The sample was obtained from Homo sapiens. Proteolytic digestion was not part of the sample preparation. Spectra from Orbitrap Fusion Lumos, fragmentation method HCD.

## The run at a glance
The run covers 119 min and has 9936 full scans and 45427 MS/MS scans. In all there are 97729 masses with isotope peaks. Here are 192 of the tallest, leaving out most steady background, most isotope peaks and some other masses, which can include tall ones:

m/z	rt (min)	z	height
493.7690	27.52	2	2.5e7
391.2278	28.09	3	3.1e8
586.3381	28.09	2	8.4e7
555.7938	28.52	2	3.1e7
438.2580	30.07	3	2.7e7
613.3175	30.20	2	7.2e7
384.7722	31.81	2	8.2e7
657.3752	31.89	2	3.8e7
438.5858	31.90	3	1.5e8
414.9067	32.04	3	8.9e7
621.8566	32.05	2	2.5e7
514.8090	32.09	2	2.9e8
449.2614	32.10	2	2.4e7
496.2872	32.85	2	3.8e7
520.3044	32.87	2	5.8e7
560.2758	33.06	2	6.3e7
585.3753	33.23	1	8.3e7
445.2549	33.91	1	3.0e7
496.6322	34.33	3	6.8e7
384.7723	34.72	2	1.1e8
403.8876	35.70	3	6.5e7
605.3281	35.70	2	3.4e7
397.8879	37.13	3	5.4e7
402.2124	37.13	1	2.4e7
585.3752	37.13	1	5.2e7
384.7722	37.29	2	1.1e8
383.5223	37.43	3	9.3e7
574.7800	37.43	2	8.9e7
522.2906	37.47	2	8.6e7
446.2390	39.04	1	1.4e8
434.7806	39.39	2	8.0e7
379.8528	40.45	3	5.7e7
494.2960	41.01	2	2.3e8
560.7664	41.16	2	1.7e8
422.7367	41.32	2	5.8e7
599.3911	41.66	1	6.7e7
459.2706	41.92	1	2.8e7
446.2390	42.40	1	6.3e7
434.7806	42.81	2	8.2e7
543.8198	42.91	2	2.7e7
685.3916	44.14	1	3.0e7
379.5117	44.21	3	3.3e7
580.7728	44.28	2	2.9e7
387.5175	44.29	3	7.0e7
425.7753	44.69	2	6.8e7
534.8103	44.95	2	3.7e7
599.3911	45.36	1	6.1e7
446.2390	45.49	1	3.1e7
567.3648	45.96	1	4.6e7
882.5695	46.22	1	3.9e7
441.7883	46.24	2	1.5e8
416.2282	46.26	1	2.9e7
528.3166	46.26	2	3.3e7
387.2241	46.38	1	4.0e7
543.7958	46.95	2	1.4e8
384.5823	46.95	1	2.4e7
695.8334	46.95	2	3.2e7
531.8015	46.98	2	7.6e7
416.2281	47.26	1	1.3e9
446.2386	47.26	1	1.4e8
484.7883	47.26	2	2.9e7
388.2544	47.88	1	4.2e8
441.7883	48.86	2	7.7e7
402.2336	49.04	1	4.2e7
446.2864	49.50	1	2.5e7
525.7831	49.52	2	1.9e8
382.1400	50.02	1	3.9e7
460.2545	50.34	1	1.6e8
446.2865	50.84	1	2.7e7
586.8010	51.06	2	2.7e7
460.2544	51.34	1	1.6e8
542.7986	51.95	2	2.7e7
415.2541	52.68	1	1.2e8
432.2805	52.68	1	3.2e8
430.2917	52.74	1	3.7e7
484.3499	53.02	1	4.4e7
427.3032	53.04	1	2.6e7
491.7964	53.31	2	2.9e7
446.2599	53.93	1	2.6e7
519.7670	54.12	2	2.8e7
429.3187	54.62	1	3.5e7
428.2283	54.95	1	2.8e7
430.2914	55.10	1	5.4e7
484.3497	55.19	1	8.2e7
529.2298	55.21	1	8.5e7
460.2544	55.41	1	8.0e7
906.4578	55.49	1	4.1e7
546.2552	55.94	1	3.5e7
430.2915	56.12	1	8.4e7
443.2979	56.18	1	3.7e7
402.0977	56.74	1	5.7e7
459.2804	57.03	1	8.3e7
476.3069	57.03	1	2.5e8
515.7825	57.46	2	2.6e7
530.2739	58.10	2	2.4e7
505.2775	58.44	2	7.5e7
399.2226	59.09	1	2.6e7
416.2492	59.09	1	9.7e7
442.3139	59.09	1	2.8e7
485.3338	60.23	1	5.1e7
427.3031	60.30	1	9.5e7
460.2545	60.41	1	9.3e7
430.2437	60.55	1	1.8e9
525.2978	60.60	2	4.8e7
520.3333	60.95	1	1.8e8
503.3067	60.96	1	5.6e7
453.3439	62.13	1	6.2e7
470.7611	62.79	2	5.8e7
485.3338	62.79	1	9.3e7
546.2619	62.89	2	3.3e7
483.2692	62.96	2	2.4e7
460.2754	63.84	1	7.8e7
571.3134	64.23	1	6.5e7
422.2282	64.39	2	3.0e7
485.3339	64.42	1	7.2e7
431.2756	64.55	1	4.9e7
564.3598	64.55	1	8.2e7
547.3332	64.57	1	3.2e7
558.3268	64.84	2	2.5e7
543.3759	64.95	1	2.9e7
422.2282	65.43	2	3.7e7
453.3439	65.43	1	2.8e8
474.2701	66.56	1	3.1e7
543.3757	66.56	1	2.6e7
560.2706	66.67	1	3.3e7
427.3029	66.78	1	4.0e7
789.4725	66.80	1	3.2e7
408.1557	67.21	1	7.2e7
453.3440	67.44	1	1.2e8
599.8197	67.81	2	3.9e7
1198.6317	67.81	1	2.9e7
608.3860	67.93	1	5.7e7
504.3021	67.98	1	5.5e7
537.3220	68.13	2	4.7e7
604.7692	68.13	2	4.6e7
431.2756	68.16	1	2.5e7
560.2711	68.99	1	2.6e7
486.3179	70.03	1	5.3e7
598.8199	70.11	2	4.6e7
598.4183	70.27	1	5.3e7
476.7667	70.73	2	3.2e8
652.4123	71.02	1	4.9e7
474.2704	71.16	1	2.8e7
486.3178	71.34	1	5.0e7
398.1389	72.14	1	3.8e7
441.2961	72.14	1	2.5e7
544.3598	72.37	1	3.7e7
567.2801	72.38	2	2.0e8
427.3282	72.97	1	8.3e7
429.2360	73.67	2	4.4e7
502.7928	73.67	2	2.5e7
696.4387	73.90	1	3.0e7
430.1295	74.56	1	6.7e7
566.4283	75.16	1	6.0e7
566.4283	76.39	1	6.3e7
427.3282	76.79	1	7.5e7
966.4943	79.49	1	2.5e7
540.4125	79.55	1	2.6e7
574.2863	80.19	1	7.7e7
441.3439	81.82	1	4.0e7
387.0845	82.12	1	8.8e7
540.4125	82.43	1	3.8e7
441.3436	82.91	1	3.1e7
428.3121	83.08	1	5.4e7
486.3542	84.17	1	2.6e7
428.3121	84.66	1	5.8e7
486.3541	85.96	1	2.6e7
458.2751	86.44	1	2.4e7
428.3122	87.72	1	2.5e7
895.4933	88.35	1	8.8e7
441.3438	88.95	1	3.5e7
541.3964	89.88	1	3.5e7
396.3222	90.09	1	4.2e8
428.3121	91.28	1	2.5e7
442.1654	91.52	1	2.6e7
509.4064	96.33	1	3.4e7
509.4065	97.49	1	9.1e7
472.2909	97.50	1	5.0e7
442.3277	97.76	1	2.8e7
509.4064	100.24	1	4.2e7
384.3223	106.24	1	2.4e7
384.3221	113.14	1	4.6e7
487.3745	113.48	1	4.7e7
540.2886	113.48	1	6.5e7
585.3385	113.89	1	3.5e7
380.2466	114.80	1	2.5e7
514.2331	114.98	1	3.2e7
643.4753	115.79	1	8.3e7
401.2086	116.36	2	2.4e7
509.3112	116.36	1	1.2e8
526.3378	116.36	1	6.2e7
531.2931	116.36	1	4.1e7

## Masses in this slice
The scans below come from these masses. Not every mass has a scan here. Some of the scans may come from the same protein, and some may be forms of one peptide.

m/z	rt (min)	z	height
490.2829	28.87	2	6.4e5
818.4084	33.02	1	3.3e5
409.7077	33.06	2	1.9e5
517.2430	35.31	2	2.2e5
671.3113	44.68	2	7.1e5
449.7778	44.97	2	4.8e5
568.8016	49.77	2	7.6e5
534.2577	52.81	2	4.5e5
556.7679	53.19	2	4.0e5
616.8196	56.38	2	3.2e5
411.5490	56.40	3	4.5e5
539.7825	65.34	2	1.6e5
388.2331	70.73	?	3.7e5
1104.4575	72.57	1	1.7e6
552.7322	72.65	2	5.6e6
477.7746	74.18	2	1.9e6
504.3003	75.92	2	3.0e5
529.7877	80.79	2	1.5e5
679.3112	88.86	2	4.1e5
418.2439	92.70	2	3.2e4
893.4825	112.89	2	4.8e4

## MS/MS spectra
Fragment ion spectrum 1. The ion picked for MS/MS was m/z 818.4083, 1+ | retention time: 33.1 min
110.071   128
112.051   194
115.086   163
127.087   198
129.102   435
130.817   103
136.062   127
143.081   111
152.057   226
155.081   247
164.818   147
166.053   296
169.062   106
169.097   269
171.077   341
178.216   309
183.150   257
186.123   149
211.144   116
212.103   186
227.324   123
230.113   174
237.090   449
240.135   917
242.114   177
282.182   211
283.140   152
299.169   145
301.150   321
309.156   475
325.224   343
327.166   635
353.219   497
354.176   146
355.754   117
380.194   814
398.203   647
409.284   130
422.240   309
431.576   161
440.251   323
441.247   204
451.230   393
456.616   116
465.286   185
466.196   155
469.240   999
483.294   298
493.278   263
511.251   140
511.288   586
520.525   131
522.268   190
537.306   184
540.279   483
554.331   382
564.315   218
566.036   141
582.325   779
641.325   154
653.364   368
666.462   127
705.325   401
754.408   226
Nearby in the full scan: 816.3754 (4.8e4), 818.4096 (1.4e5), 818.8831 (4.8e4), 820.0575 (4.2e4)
Ranked matches:
* IPAASAAAM(ox) [near certain, 99%]
From: Serine/arginine repetitive matrix protein 2 (SRRM2, Q9UQ35)
Assigned peaks: y1 (166.053); y2 (237.090); y5 (466.196); y8 (705.325); b2 (211.144); b3 (282.182); b4 (353.219); b5 (440.251); b6 (511.288); b7 (582.325); b8 (653.364); y8-64 (641.325); b5-18 (422.240); b6-18 (493.278); b7-18 (564.315); a2 (183.150); a4 (325.224); a6 (483.294); a7 (554.331); parent-64 (754.408); AAS-18 internal (212.103); AAS internal (230.113); PAA internal (240.135); AASA internal (301.150); PAAS internal (327.166); PAASA internal (398.203); PAASAA internal (469.240)

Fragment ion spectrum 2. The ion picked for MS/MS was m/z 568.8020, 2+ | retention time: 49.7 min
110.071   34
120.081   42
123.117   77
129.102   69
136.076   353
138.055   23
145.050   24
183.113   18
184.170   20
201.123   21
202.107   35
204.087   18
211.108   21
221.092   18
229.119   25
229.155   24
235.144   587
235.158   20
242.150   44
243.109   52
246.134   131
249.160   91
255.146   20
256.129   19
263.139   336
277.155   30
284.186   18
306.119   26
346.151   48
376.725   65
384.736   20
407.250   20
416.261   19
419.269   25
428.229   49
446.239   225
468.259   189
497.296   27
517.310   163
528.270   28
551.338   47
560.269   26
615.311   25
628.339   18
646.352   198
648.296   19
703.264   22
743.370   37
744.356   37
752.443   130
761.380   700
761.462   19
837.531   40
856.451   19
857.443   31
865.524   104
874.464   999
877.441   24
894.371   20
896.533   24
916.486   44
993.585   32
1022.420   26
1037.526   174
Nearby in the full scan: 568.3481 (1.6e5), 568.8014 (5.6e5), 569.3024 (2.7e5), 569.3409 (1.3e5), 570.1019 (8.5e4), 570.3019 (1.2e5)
Ranked matches:
* VYIDETRQI [near certain, 99%]
From: Dual specificity calcium/calmodulin-dependent 3',5'-cyclic nucleotide phosphodiesterase 1B (PDE1B, Q01064)
Assigned peaks: y3 (416.261); y4 (517.310); y5 (646.352); y6 (761.380); y7 (874.464); y8 (1037.526); b2 (263.139); b7 (877.441); y2-18 (242.150); y5-18 (628.339); y6-18 (743.370); y6-17 (744.356); y7-18 (856.451); y7-17 (857.443); a2 (235.144); ID-28 internal (201.123); ID internal (229.119); YI-28 internal (249.160); YI internal (277.155); imm. Y (136.076)

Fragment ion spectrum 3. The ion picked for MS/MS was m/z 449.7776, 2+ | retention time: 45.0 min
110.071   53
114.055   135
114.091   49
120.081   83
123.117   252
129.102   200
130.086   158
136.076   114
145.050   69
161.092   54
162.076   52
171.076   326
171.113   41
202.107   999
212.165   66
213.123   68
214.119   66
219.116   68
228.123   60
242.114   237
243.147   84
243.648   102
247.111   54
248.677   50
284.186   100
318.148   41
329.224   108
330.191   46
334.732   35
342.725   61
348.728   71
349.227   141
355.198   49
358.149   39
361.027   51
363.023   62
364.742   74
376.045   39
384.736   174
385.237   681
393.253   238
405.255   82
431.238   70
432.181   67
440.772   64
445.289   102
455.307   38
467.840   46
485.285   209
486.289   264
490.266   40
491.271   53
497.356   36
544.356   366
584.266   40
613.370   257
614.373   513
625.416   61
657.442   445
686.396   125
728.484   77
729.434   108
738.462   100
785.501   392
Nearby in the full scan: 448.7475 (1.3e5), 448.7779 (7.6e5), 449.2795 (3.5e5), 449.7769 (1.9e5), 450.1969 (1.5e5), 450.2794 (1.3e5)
Ranked matches:
* (ac)-AGALVRKAA [near certain, 99%]
From: Mitochondrial pyruvate carrier 1 (MPC1, Q9Y5U8)
Assigned peaks: y2 (161.092); y4 (445.289); y5 (544.356); y6 (657.442); y6^2 (329.224); y7 (728.484); y7^2 (364.742); y8 (785.501); y8^2 (393.253); b1 (114.055); b2 (171.076); b3 (242.114); b4 (355.198); b7 (738.462); b8^2 (405.255); y8-17^2 (384.736); a3 (214.119); parent-18^2 (440.772); VRKA internal (455.307); LVRK internal (497.356)

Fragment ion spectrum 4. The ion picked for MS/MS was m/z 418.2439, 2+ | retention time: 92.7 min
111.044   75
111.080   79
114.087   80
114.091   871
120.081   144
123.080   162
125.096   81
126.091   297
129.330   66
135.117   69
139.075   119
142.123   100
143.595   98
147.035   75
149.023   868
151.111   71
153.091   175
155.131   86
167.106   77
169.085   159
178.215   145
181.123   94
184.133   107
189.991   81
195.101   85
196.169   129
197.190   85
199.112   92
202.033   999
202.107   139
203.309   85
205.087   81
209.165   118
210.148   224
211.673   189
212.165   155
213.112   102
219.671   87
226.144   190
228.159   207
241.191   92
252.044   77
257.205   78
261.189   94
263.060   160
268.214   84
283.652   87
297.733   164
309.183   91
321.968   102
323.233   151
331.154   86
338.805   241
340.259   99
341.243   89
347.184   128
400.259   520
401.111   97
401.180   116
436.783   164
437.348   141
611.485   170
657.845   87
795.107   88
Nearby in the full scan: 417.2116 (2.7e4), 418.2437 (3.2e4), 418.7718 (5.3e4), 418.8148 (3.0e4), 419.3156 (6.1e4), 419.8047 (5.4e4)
Ranked matches: unassigned

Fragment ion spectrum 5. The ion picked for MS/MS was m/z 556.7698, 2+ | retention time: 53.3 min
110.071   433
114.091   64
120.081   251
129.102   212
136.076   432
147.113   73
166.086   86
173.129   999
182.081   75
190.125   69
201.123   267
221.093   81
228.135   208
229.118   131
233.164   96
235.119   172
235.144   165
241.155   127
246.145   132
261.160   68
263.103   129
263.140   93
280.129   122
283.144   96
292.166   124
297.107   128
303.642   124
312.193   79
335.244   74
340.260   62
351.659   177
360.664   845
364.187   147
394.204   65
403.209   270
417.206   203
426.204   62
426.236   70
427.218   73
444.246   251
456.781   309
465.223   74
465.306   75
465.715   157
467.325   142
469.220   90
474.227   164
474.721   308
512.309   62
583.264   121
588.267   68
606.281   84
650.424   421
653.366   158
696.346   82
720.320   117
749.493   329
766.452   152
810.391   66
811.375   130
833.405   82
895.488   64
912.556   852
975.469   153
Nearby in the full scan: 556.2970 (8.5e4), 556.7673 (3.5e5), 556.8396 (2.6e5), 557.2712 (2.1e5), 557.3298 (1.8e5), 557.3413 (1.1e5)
Ranked matches:
* HPSFHNINF [very likely, 95%]
From: Transcription elongation factor SPT6 (SUPT6H, Q7KZ85)
Assigned peaks: y1 (166.086); y2 (280.129); y8 (975.469); b2 (235.119); b4 (469.220); b5 (606.281); b5^2 (303.642); b6 (720.320); b6^2 (360.664); b7 (833.405); b7^2 (417.206); b8^2 (474.227); y2-17 (263.103); b5-18 (588.267); b6-18^2 (351.659); b8-18^2 (465.223); b8-17^2 (465.715); PSFHN internal (583.264); PSFHNI internal (696.346); imm. H (110.071); imm. F (120.081)

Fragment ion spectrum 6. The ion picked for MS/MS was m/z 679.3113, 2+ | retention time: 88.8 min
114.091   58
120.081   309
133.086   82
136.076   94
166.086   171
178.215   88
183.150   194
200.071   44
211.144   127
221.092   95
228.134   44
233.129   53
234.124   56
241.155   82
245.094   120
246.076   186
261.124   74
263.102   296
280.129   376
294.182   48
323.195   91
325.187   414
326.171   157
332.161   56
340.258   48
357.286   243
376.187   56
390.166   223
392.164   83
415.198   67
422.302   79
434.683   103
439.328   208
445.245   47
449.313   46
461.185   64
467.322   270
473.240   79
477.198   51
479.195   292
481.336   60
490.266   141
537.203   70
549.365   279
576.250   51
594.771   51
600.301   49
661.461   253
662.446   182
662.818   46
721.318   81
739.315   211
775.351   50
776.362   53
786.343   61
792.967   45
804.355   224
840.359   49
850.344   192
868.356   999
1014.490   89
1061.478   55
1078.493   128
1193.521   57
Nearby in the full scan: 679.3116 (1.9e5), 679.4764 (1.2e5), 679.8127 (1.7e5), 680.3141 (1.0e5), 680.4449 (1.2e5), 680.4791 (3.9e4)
Ranked matches:
* M(ox)PFSPYEPLNF [near certain, 98%]
From: Clusterin (CLU, P10909)
Assigned peaks: y1 (166.086); y2 (280.129); y4 (490.266); b2 (245.094); b3 (392.164); b4 (479.195); b5 (576.250); b6 (739.315); b7 (868.356); b9 (1078.493); y2-17 (263.102); y3-17 (376.187); y4-17 (473.240); b4-64 (415.198); b4-18 (461.185); b7-64 (804.355); b7-18 (850.344); b9-64 (1014.490); a7 (840.359); PL-28 internal (183.150); PL internal (211.144); LN internal (228.134); PY-28 internal (233.129); PY internal (261.124); PLN internal (325.187); PFS internal (332.161); PYE internal (390.166); SPYE internal (477.198); PYEPL internal (600.301); PFSPYE internal (721.318); imm. F (120.081); imm. Y (136.076)

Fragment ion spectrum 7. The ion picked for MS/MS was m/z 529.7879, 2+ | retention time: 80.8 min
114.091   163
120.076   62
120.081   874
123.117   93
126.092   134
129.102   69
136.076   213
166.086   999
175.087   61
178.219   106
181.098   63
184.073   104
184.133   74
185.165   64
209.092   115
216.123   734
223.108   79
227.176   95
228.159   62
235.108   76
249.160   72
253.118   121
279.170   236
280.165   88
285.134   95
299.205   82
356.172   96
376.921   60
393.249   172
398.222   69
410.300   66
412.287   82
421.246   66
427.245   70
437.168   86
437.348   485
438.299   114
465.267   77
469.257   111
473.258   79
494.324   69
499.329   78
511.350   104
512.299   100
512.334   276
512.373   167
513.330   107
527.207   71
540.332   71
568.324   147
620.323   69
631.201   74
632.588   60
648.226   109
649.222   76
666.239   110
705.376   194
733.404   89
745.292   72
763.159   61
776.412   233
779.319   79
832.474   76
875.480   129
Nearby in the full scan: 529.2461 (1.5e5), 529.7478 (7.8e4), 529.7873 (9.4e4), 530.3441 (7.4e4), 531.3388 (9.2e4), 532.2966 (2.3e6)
Ranked matches:
* IPDIFIHGF [near certain, 98%]
From: Purine nucleoside phosphorylase LACC1 (LACC1, Q8IV20)
Assigned peaks: y1 (166.086); y2 (223.108); y5 (620.323); y6 (733.404); b4-18 (421.246); b8-18 (875.480); FIH internal (398.222); imm. F (120.081)

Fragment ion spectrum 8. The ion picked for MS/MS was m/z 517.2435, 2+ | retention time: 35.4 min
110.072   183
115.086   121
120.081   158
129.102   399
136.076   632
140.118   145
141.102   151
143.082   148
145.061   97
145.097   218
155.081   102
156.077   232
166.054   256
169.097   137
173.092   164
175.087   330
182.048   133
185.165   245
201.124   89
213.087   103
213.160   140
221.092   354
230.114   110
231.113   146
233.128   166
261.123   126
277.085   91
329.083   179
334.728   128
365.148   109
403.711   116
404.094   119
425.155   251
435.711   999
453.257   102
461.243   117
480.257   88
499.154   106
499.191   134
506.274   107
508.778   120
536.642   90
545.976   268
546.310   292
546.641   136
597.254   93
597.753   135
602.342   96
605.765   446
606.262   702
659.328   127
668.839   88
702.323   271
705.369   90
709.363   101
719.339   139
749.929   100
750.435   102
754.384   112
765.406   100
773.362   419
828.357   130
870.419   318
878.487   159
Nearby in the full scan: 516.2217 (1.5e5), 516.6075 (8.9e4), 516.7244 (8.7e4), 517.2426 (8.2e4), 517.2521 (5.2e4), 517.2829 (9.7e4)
Ranked matches:
* YPASLHAQM(ox) [near certain, 99%]
From: RNA-binding protein with multiple splicing (RBPMS, Q93062)
Assigned peaks: y1 (166.054); y3 (365.148); y6 (702.323); y7 (773.362); y8 (870.419); y8^2 (435.711); b2 (261.123); y2-64 (230.114); y2-17 (277.085); y7-64 (709.363); y8-64^2 (403.711); a2 (233.128); PASLH internal (506.274); imm. H (110.072); imm. Y (136.076)

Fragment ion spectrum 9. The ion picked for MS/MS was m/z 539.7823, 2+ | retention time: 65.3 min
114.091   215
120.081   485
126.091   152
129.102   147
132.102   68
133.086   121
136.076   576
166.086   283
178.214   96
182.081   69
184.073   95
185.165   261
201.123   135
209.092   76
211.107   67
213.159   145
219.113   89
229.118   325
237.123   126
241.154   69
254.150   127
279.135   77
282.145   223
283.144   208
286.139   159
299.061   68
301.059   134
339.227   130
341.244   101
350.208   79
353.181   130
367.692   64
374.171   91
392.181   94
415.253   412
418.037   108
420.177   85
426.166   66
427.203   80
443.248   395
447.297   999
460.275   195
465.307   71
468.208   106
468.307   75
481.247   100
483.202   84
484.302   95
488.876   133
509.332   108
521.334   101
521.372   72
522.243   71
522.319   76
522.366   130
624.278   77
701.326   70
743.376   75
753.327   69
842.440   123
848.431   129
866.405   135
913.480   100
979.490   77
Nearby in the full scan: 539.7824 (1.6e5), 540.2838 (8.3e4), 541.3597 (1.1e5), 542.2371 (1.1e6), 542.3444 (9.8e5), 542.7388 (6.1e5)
Ranked matches:
* VLLEHSYAF [near certain, 99%]
From: THAP domain-containing protein 2 (THAP2, Q9H0W7)
Assigned peaks: y1 (166.086); y2 (237.123); y5 (624.278); y6 (753.327); y7 (866.405); y8 (979.490); b2 (213.159); b7 (842.440); b8 (913.480); y2-18 (219.113); y8-18^2 (481.247); a2 (185.165); imm. F (120.081); imm. Y (136.076)

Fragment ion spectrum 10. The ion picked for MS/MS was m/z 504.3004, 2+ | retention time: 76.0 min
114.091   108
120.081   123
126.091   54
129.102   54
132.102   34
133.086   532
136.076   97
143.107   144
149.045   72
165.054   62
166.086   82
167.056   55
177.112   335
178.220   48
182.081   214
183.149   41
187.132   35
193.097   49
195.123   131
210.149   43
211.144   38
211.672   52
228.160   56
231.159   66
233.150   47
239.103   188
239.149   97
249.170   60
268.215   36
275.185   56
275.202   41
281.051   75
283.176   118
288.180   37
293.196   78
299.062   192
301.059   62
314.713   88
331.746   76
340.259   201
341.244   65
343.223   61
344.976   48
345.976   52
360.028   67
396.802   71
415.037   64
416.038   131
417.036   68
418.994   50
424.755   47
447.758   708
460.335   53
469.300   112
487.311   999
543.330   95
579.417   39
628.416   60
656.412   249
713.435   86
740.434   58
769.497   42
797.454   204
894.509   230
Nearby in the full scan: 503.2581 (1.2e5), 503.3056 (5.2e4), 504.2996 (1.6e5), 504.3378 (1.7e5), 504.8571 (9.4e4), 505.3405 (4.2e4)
Ranked matches:
* LPGKFLLGY [near certain, 99%]
From: Transcription elongation factor SPT6 (SUPT6H, Q7KZ85)
Assigned peaks: y1 (182.081); y2 (239.103); y6 (740.434); y7 (797.454); y8 (894.509); y8^2 (447.758); b2 (211.144); b5 (543.330); b6 (656.412); b7 (769.497); a2 (183.149); a6 (628.416); PGK internal (283.176); imm. F (120.081); imm. Y (136.076)

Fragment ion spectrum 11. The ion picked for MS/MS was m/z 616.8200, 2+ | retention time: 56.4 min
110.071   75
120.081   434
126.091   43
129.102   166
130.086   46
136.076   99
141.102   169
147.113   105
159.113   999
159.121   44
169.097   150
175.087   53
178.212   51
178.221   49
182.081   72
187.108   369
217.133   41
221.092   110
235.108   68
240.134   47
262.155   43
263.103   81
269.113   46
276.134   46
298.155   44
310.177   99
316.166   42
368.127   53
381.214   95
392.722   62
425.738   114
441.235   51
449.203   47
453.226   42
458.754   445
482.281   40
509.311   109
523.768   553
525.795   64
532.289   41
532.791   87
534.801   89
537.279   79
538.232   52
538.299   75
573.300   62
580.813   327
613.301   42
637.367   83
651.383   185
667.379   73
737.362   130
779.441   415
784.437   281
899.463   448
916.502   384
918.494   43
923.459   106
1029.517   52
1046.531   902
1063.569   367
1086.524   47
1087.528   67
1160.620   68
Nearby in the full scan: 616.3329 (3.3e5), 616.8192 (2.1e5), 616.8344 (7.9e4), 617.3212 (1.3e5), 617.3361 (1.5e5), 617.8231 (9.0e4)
Ranked matches:
* SVFDFQKAYK [near certain, 99%]
From: Deoxyribonuclease gamma (DNASE1L3, Q13609)
Assigned peaks: y1 (147.113); y2 (310.177); y3 (381.214); y4 (509.311); y5 (637.367); y6 (784.437); y6^2 (392.722); y7 (899.463); y8 (1046.531); y8^2 (523.768); y9^2 (573.300); b2 (187.108); b4 (449.203); b8 (923.459); b9 (1086.524); y1-18 (129.102); y1-17 (130.086); y7-18^2 (441.235); b2-18 (169.097); b3-18 (316.166); b8-18^2 (453.226); a2 (159.113); AY internal (235.108); FD internal (263.103); FQ internal (276.134); FDFQ internal (538.232); imm. F (120.081); imm. Y (136.076)
Probable second peptide in the scan: APFHQLRISY/2 at m/z 616.33, with y1 (182.081); y2 (269.113); y4 (538.299); y5 (651.383); y6 (779.441); y7 (916.502); y8 (1063.569); y9 (1160.620)

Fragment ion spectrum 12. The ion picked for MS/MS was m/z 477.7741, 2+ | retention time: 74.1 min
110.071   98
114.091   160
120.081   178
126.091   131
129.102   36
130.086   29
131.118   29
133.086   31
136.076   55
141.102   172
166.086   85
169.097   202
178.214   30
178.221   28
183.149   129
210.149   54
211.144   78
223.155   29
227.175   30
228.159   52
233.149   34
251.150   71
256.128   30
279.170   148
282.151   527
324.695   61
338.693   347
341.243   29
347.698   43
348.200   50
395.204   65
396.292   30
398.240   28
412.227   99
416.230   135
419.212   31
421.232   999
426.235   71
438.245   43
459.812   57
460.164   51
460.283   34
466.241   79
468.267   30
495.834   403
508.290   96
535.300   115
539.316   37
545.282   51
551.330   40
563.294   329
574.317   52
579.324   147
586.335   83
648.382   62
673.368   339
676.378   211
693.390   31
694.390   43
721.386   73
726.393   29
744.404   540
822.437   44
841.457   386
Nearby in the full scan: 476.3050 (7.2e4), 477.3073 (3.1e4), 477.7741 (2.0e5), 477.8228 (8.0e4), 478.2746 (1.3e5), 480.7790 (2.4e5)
Ranked matches:
* IPASGLHLF [near certain, 99%]
From: Phosphoinositide 3-kinase adapter protein 1 (PIK3AP1, Q6ZUJ8)
Assigned peaks: y1 (166.086); y2 (279.170); y3 (416.230); y5 (586.335); y6 (673.368); y7 (744.404); y8 (841.457); y8^2 (421.232); b2 (211.144); b5 (426.235); b6 (539.316); b7 (676.378); b7^2 (338.693); y7-18 (726.393); y8-18^2 (412.227); a2 (183.149); a5 (398.240); a7 (648.382); PA-28 internal (141.102); PA internal (169.097); LH-28 internal (223.155); LH internal (251.150); PAS internal (256.128); SGLH internal (395.204); PASGLH internal (563.294); imm. H (110.071); imm. F (120.081)

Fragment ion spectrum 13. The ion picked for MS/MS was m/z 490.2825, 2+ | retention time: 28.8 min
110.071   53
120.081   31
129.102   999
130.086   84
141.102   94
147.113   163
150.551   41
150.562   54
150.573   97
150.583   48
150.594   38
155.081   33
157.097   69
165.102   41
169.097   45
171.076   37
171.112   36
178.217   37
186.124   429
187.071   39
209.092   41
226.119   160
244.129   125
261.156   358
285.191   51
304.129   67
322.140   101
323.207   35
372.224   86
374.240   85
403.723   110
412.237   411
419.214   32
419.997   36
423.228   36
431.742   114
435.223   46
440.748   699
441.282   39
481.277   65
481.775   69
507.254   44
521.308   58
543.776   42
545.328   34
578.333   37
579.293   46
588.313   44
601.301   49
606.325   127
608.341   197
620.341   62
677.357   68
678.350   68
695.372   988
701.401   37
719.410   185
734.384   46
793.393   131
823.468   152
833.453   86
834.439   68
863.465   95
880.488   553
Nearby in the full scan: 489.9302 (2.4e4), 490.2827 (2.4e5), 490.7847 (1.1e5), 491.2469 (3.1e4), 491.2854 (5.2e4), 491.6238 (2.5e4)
Ranked matches:
* VGKSSFINK [near certain, 99%]
From: GTP-binding protein 4 (GTPBP4, Q9BZE4)
Assigned peaks: y1 (147.113); y2 (261.156); y3 (374.240); y4 (521.308); y5 (608.341); y6 (695.372); y7 (823.468); y7^2 (412.237); y8 (880.488); y8^2 (440.748); b2 (157.097); b3 (285.191); b4 (372.224); b6 (606.325); b7 (719.410); b8 (833.453); y1-17 (130.086); y2-17 (244.129); y6-18 (677.357); y6-17 (678.350); y7-17^2 (403.723); y8-17 (863.465); y8-18^2 (431.742); b6-18 (588.313); b7-18 (701.401); a2 (129.102); a6 (578.333); parent-18^2 (481.277); GK internal (186.124); SSF-18 internal (304.129); SSF internal (322.140); SSFI internal (435.223); imm. F (120.081); parent-18^2 M+1 (481.775)

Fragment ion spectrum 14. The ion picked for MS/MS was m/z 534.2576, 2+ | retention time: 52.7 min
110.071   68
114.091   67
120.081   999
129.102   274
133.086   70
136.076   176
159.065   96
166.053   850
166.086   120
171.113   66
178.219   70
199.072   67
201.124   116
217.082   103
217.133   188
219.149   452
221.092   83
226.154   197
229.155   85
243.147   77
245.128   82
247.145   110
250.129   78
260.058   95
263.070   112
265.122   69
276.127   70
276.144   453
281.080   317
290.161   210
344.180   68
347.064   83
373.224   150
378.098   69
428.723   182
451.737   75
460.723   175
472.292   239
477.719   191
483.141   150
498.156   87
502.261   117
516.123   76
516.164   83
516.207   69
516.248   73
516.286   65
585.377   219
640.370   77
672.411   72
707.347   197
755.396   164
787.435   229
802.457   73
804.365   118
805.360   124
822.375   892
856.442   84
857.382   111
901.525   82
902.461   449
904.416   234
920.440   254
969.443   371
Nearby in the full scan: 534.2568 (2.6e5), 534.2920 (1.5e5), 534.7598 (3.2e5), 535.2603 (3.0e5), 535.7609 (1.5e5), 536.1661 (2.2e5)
Ranked matches:
* FPKVLSDDM(ox) [near certain, 99%]
From: Interleukin-32 (IL32, P24001)
Assigned peaks: y1 (166.053); y2 (281.080); y4 (483.141); y8 (920.440); y8^2 (460.723); b2 (245.128); b3 (373.224); b4 (472.292); b5 (585.377); b6 (672.411); b7 (787.435); b8 (902.461); b8^2 (451.737); y2-64 (217.082); y2-18 (263.070); y3-18 (378.098); y8-64 (856.442); y8-64^2 (428.723); a2 (217.133); parent-64^2 (502.261); LS internal (201.124); PK internal (226.154); PKVLSD internal (640.370); imm. F (120.081)

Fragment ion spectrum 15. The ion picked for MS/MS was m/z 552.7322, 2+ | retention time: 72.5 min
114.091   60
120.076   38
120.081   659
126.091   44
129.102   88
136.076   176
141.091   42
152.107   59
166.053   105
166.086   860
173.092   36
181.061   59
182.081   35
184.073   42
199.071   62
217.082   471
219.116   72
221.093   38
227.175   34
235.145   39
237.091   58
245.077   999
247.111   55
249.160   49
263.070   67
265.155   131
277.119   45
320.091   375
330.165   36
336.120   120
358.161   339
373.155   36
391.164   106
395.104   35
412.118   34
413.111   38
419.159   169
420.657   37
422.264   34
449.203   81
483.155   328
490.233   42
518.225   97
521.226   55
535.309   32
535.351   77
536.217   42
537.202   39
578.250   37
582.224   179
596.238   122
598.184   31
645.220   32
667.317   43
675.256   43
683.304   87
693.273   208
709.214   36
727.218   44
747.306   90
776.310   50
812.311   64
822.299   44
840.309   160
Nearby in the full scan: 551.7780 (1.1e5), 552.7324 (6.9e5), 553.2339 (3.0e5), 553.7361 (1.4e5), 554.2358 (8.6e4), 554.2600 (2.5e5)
Ranked matches:
* DEIYGDM(ox)VF [near certain, 99%]
From: Tyrosine aminotransferase (TAT, P17735)
Assigned peaks: y1 (166.086); y2 (265.155); y6 (747.306); b2 (245.077); b3 (358.161); b4 (521.226); b5 (578.250); b6 (693.273); b7 (840.309); y6-64 (683.304); b6-18 (675.256); b7-64 (776.310); b7-18 (822.299); a2 (217.082); a3 (330.165); a7 (812.311); M(ox)V-28 internal (219.116); YG internal (221.093); M(ox)V internal (247.111); DM(ox) internal (263.070); GDM(ox) internal (320.091); YGD internal (336.120); GDM(ox)V internal (419.159); IYGD internal (449.203); YGDM(ox) internal (483.155); imm. F (120.081); imm. Y (136.076)

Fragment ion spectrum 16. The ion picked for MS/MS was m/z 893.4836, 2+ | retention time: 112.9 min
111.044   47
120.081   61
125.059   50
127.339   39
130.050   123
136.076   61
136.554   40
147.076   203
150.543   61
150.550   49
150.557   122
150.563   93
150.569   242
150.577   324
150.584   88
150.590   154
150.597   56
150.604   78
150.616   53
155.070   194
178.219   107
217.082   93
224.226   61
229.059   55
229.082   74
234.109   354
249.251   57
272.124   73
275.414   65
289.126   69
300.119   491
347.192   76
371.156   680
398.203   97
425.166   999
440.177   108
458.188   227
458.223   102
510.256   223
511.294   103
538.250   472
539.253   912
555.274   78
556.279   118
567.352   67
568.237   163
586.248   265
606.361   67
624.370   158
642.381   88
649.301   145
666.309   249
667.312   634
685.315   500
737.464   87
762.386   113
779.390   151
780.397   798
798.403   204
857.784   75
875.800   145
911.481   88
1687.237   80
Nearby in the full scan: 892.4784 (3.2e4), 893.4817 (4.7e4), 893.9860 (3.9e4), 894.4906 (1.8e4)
Ranked matches:
* (ac)-ADAASQVLLGSGLTILSQ [near certain, 99%]
From: Mitochondrial carrier homolog 2 (MTCH2, Q9Y6C9)
Assigned peaks: y1 (147.076); y2 (234.109); y3 (347.192); b2 (229.082); b3 (300.119); b4 (371.156); b5 (458.188); b6 (586.248); b7 (685.315); b8 (798.403); b9 (911.481); y1-17 (130.050); y2-17 (217.082); b5-18 (440.177); b6-18 (568.237); a3 (272.124)

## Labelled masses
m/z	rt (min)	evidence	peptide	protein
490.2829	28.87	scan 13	VGKSSFINK	GTPBP4
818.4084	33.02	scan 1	IPAASAAAM(ox)	SRRM2
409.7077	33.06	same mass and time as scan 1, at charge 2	IPAASAAAM(ox)	SRRM2
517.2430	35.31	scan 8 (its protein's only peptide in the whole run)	YPASLHAQM(ox)	RBPMS (rests on one peptide)
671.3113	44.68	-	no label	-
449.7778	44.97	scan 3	(ac)-AGALVRKAA	MPC1
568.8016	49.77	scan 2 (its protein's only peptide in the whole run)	VYIDETRQI	PDE1B (rests on one peptide)
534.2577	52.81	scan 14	FPKVLSDDM(ox)	IL32
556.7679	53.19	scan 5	HPSFHNINF	SUPT6H
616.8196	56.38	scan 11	SVFDFQKAYK	DNASE1L3
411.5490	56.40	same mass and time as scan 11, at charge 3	SVFDFQKAYK	DNASE1L3
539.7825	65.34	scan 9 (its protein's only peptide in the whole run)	VLLEHSYAF	THAP2 (rests on one peptide)
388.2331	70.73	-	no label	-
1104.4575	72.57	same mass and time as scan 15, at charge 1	DEIYGDM(ox)VF	TAT
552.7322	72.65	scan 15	DEIYGDM(ox)VF	TAT
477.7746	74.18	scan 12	IPASGLHLF	PIK3AP1
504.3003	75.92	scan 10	LPGKFLLGY	SUPT6H
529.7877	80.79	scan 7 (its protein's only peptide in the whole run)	IPDIFIHGF	LACC1 (rests on one peptide)
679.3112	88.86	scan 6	M(ox)PFSPYEPLNF	CLU
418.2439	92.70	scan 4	no label	-
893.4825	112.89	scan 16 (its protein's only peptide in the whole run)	(ac)-ADAASQVLLGSGLTILSQ	MTCH2 (rests on one peptide)

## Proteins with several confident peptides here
- Scans 5 and 10: 2 peptides of Transcription elongation factor SPT6 (SUPT6H, Q7KZ85). These scans cover residues 1332-1340 and 1468-1476 of its 1726 residues.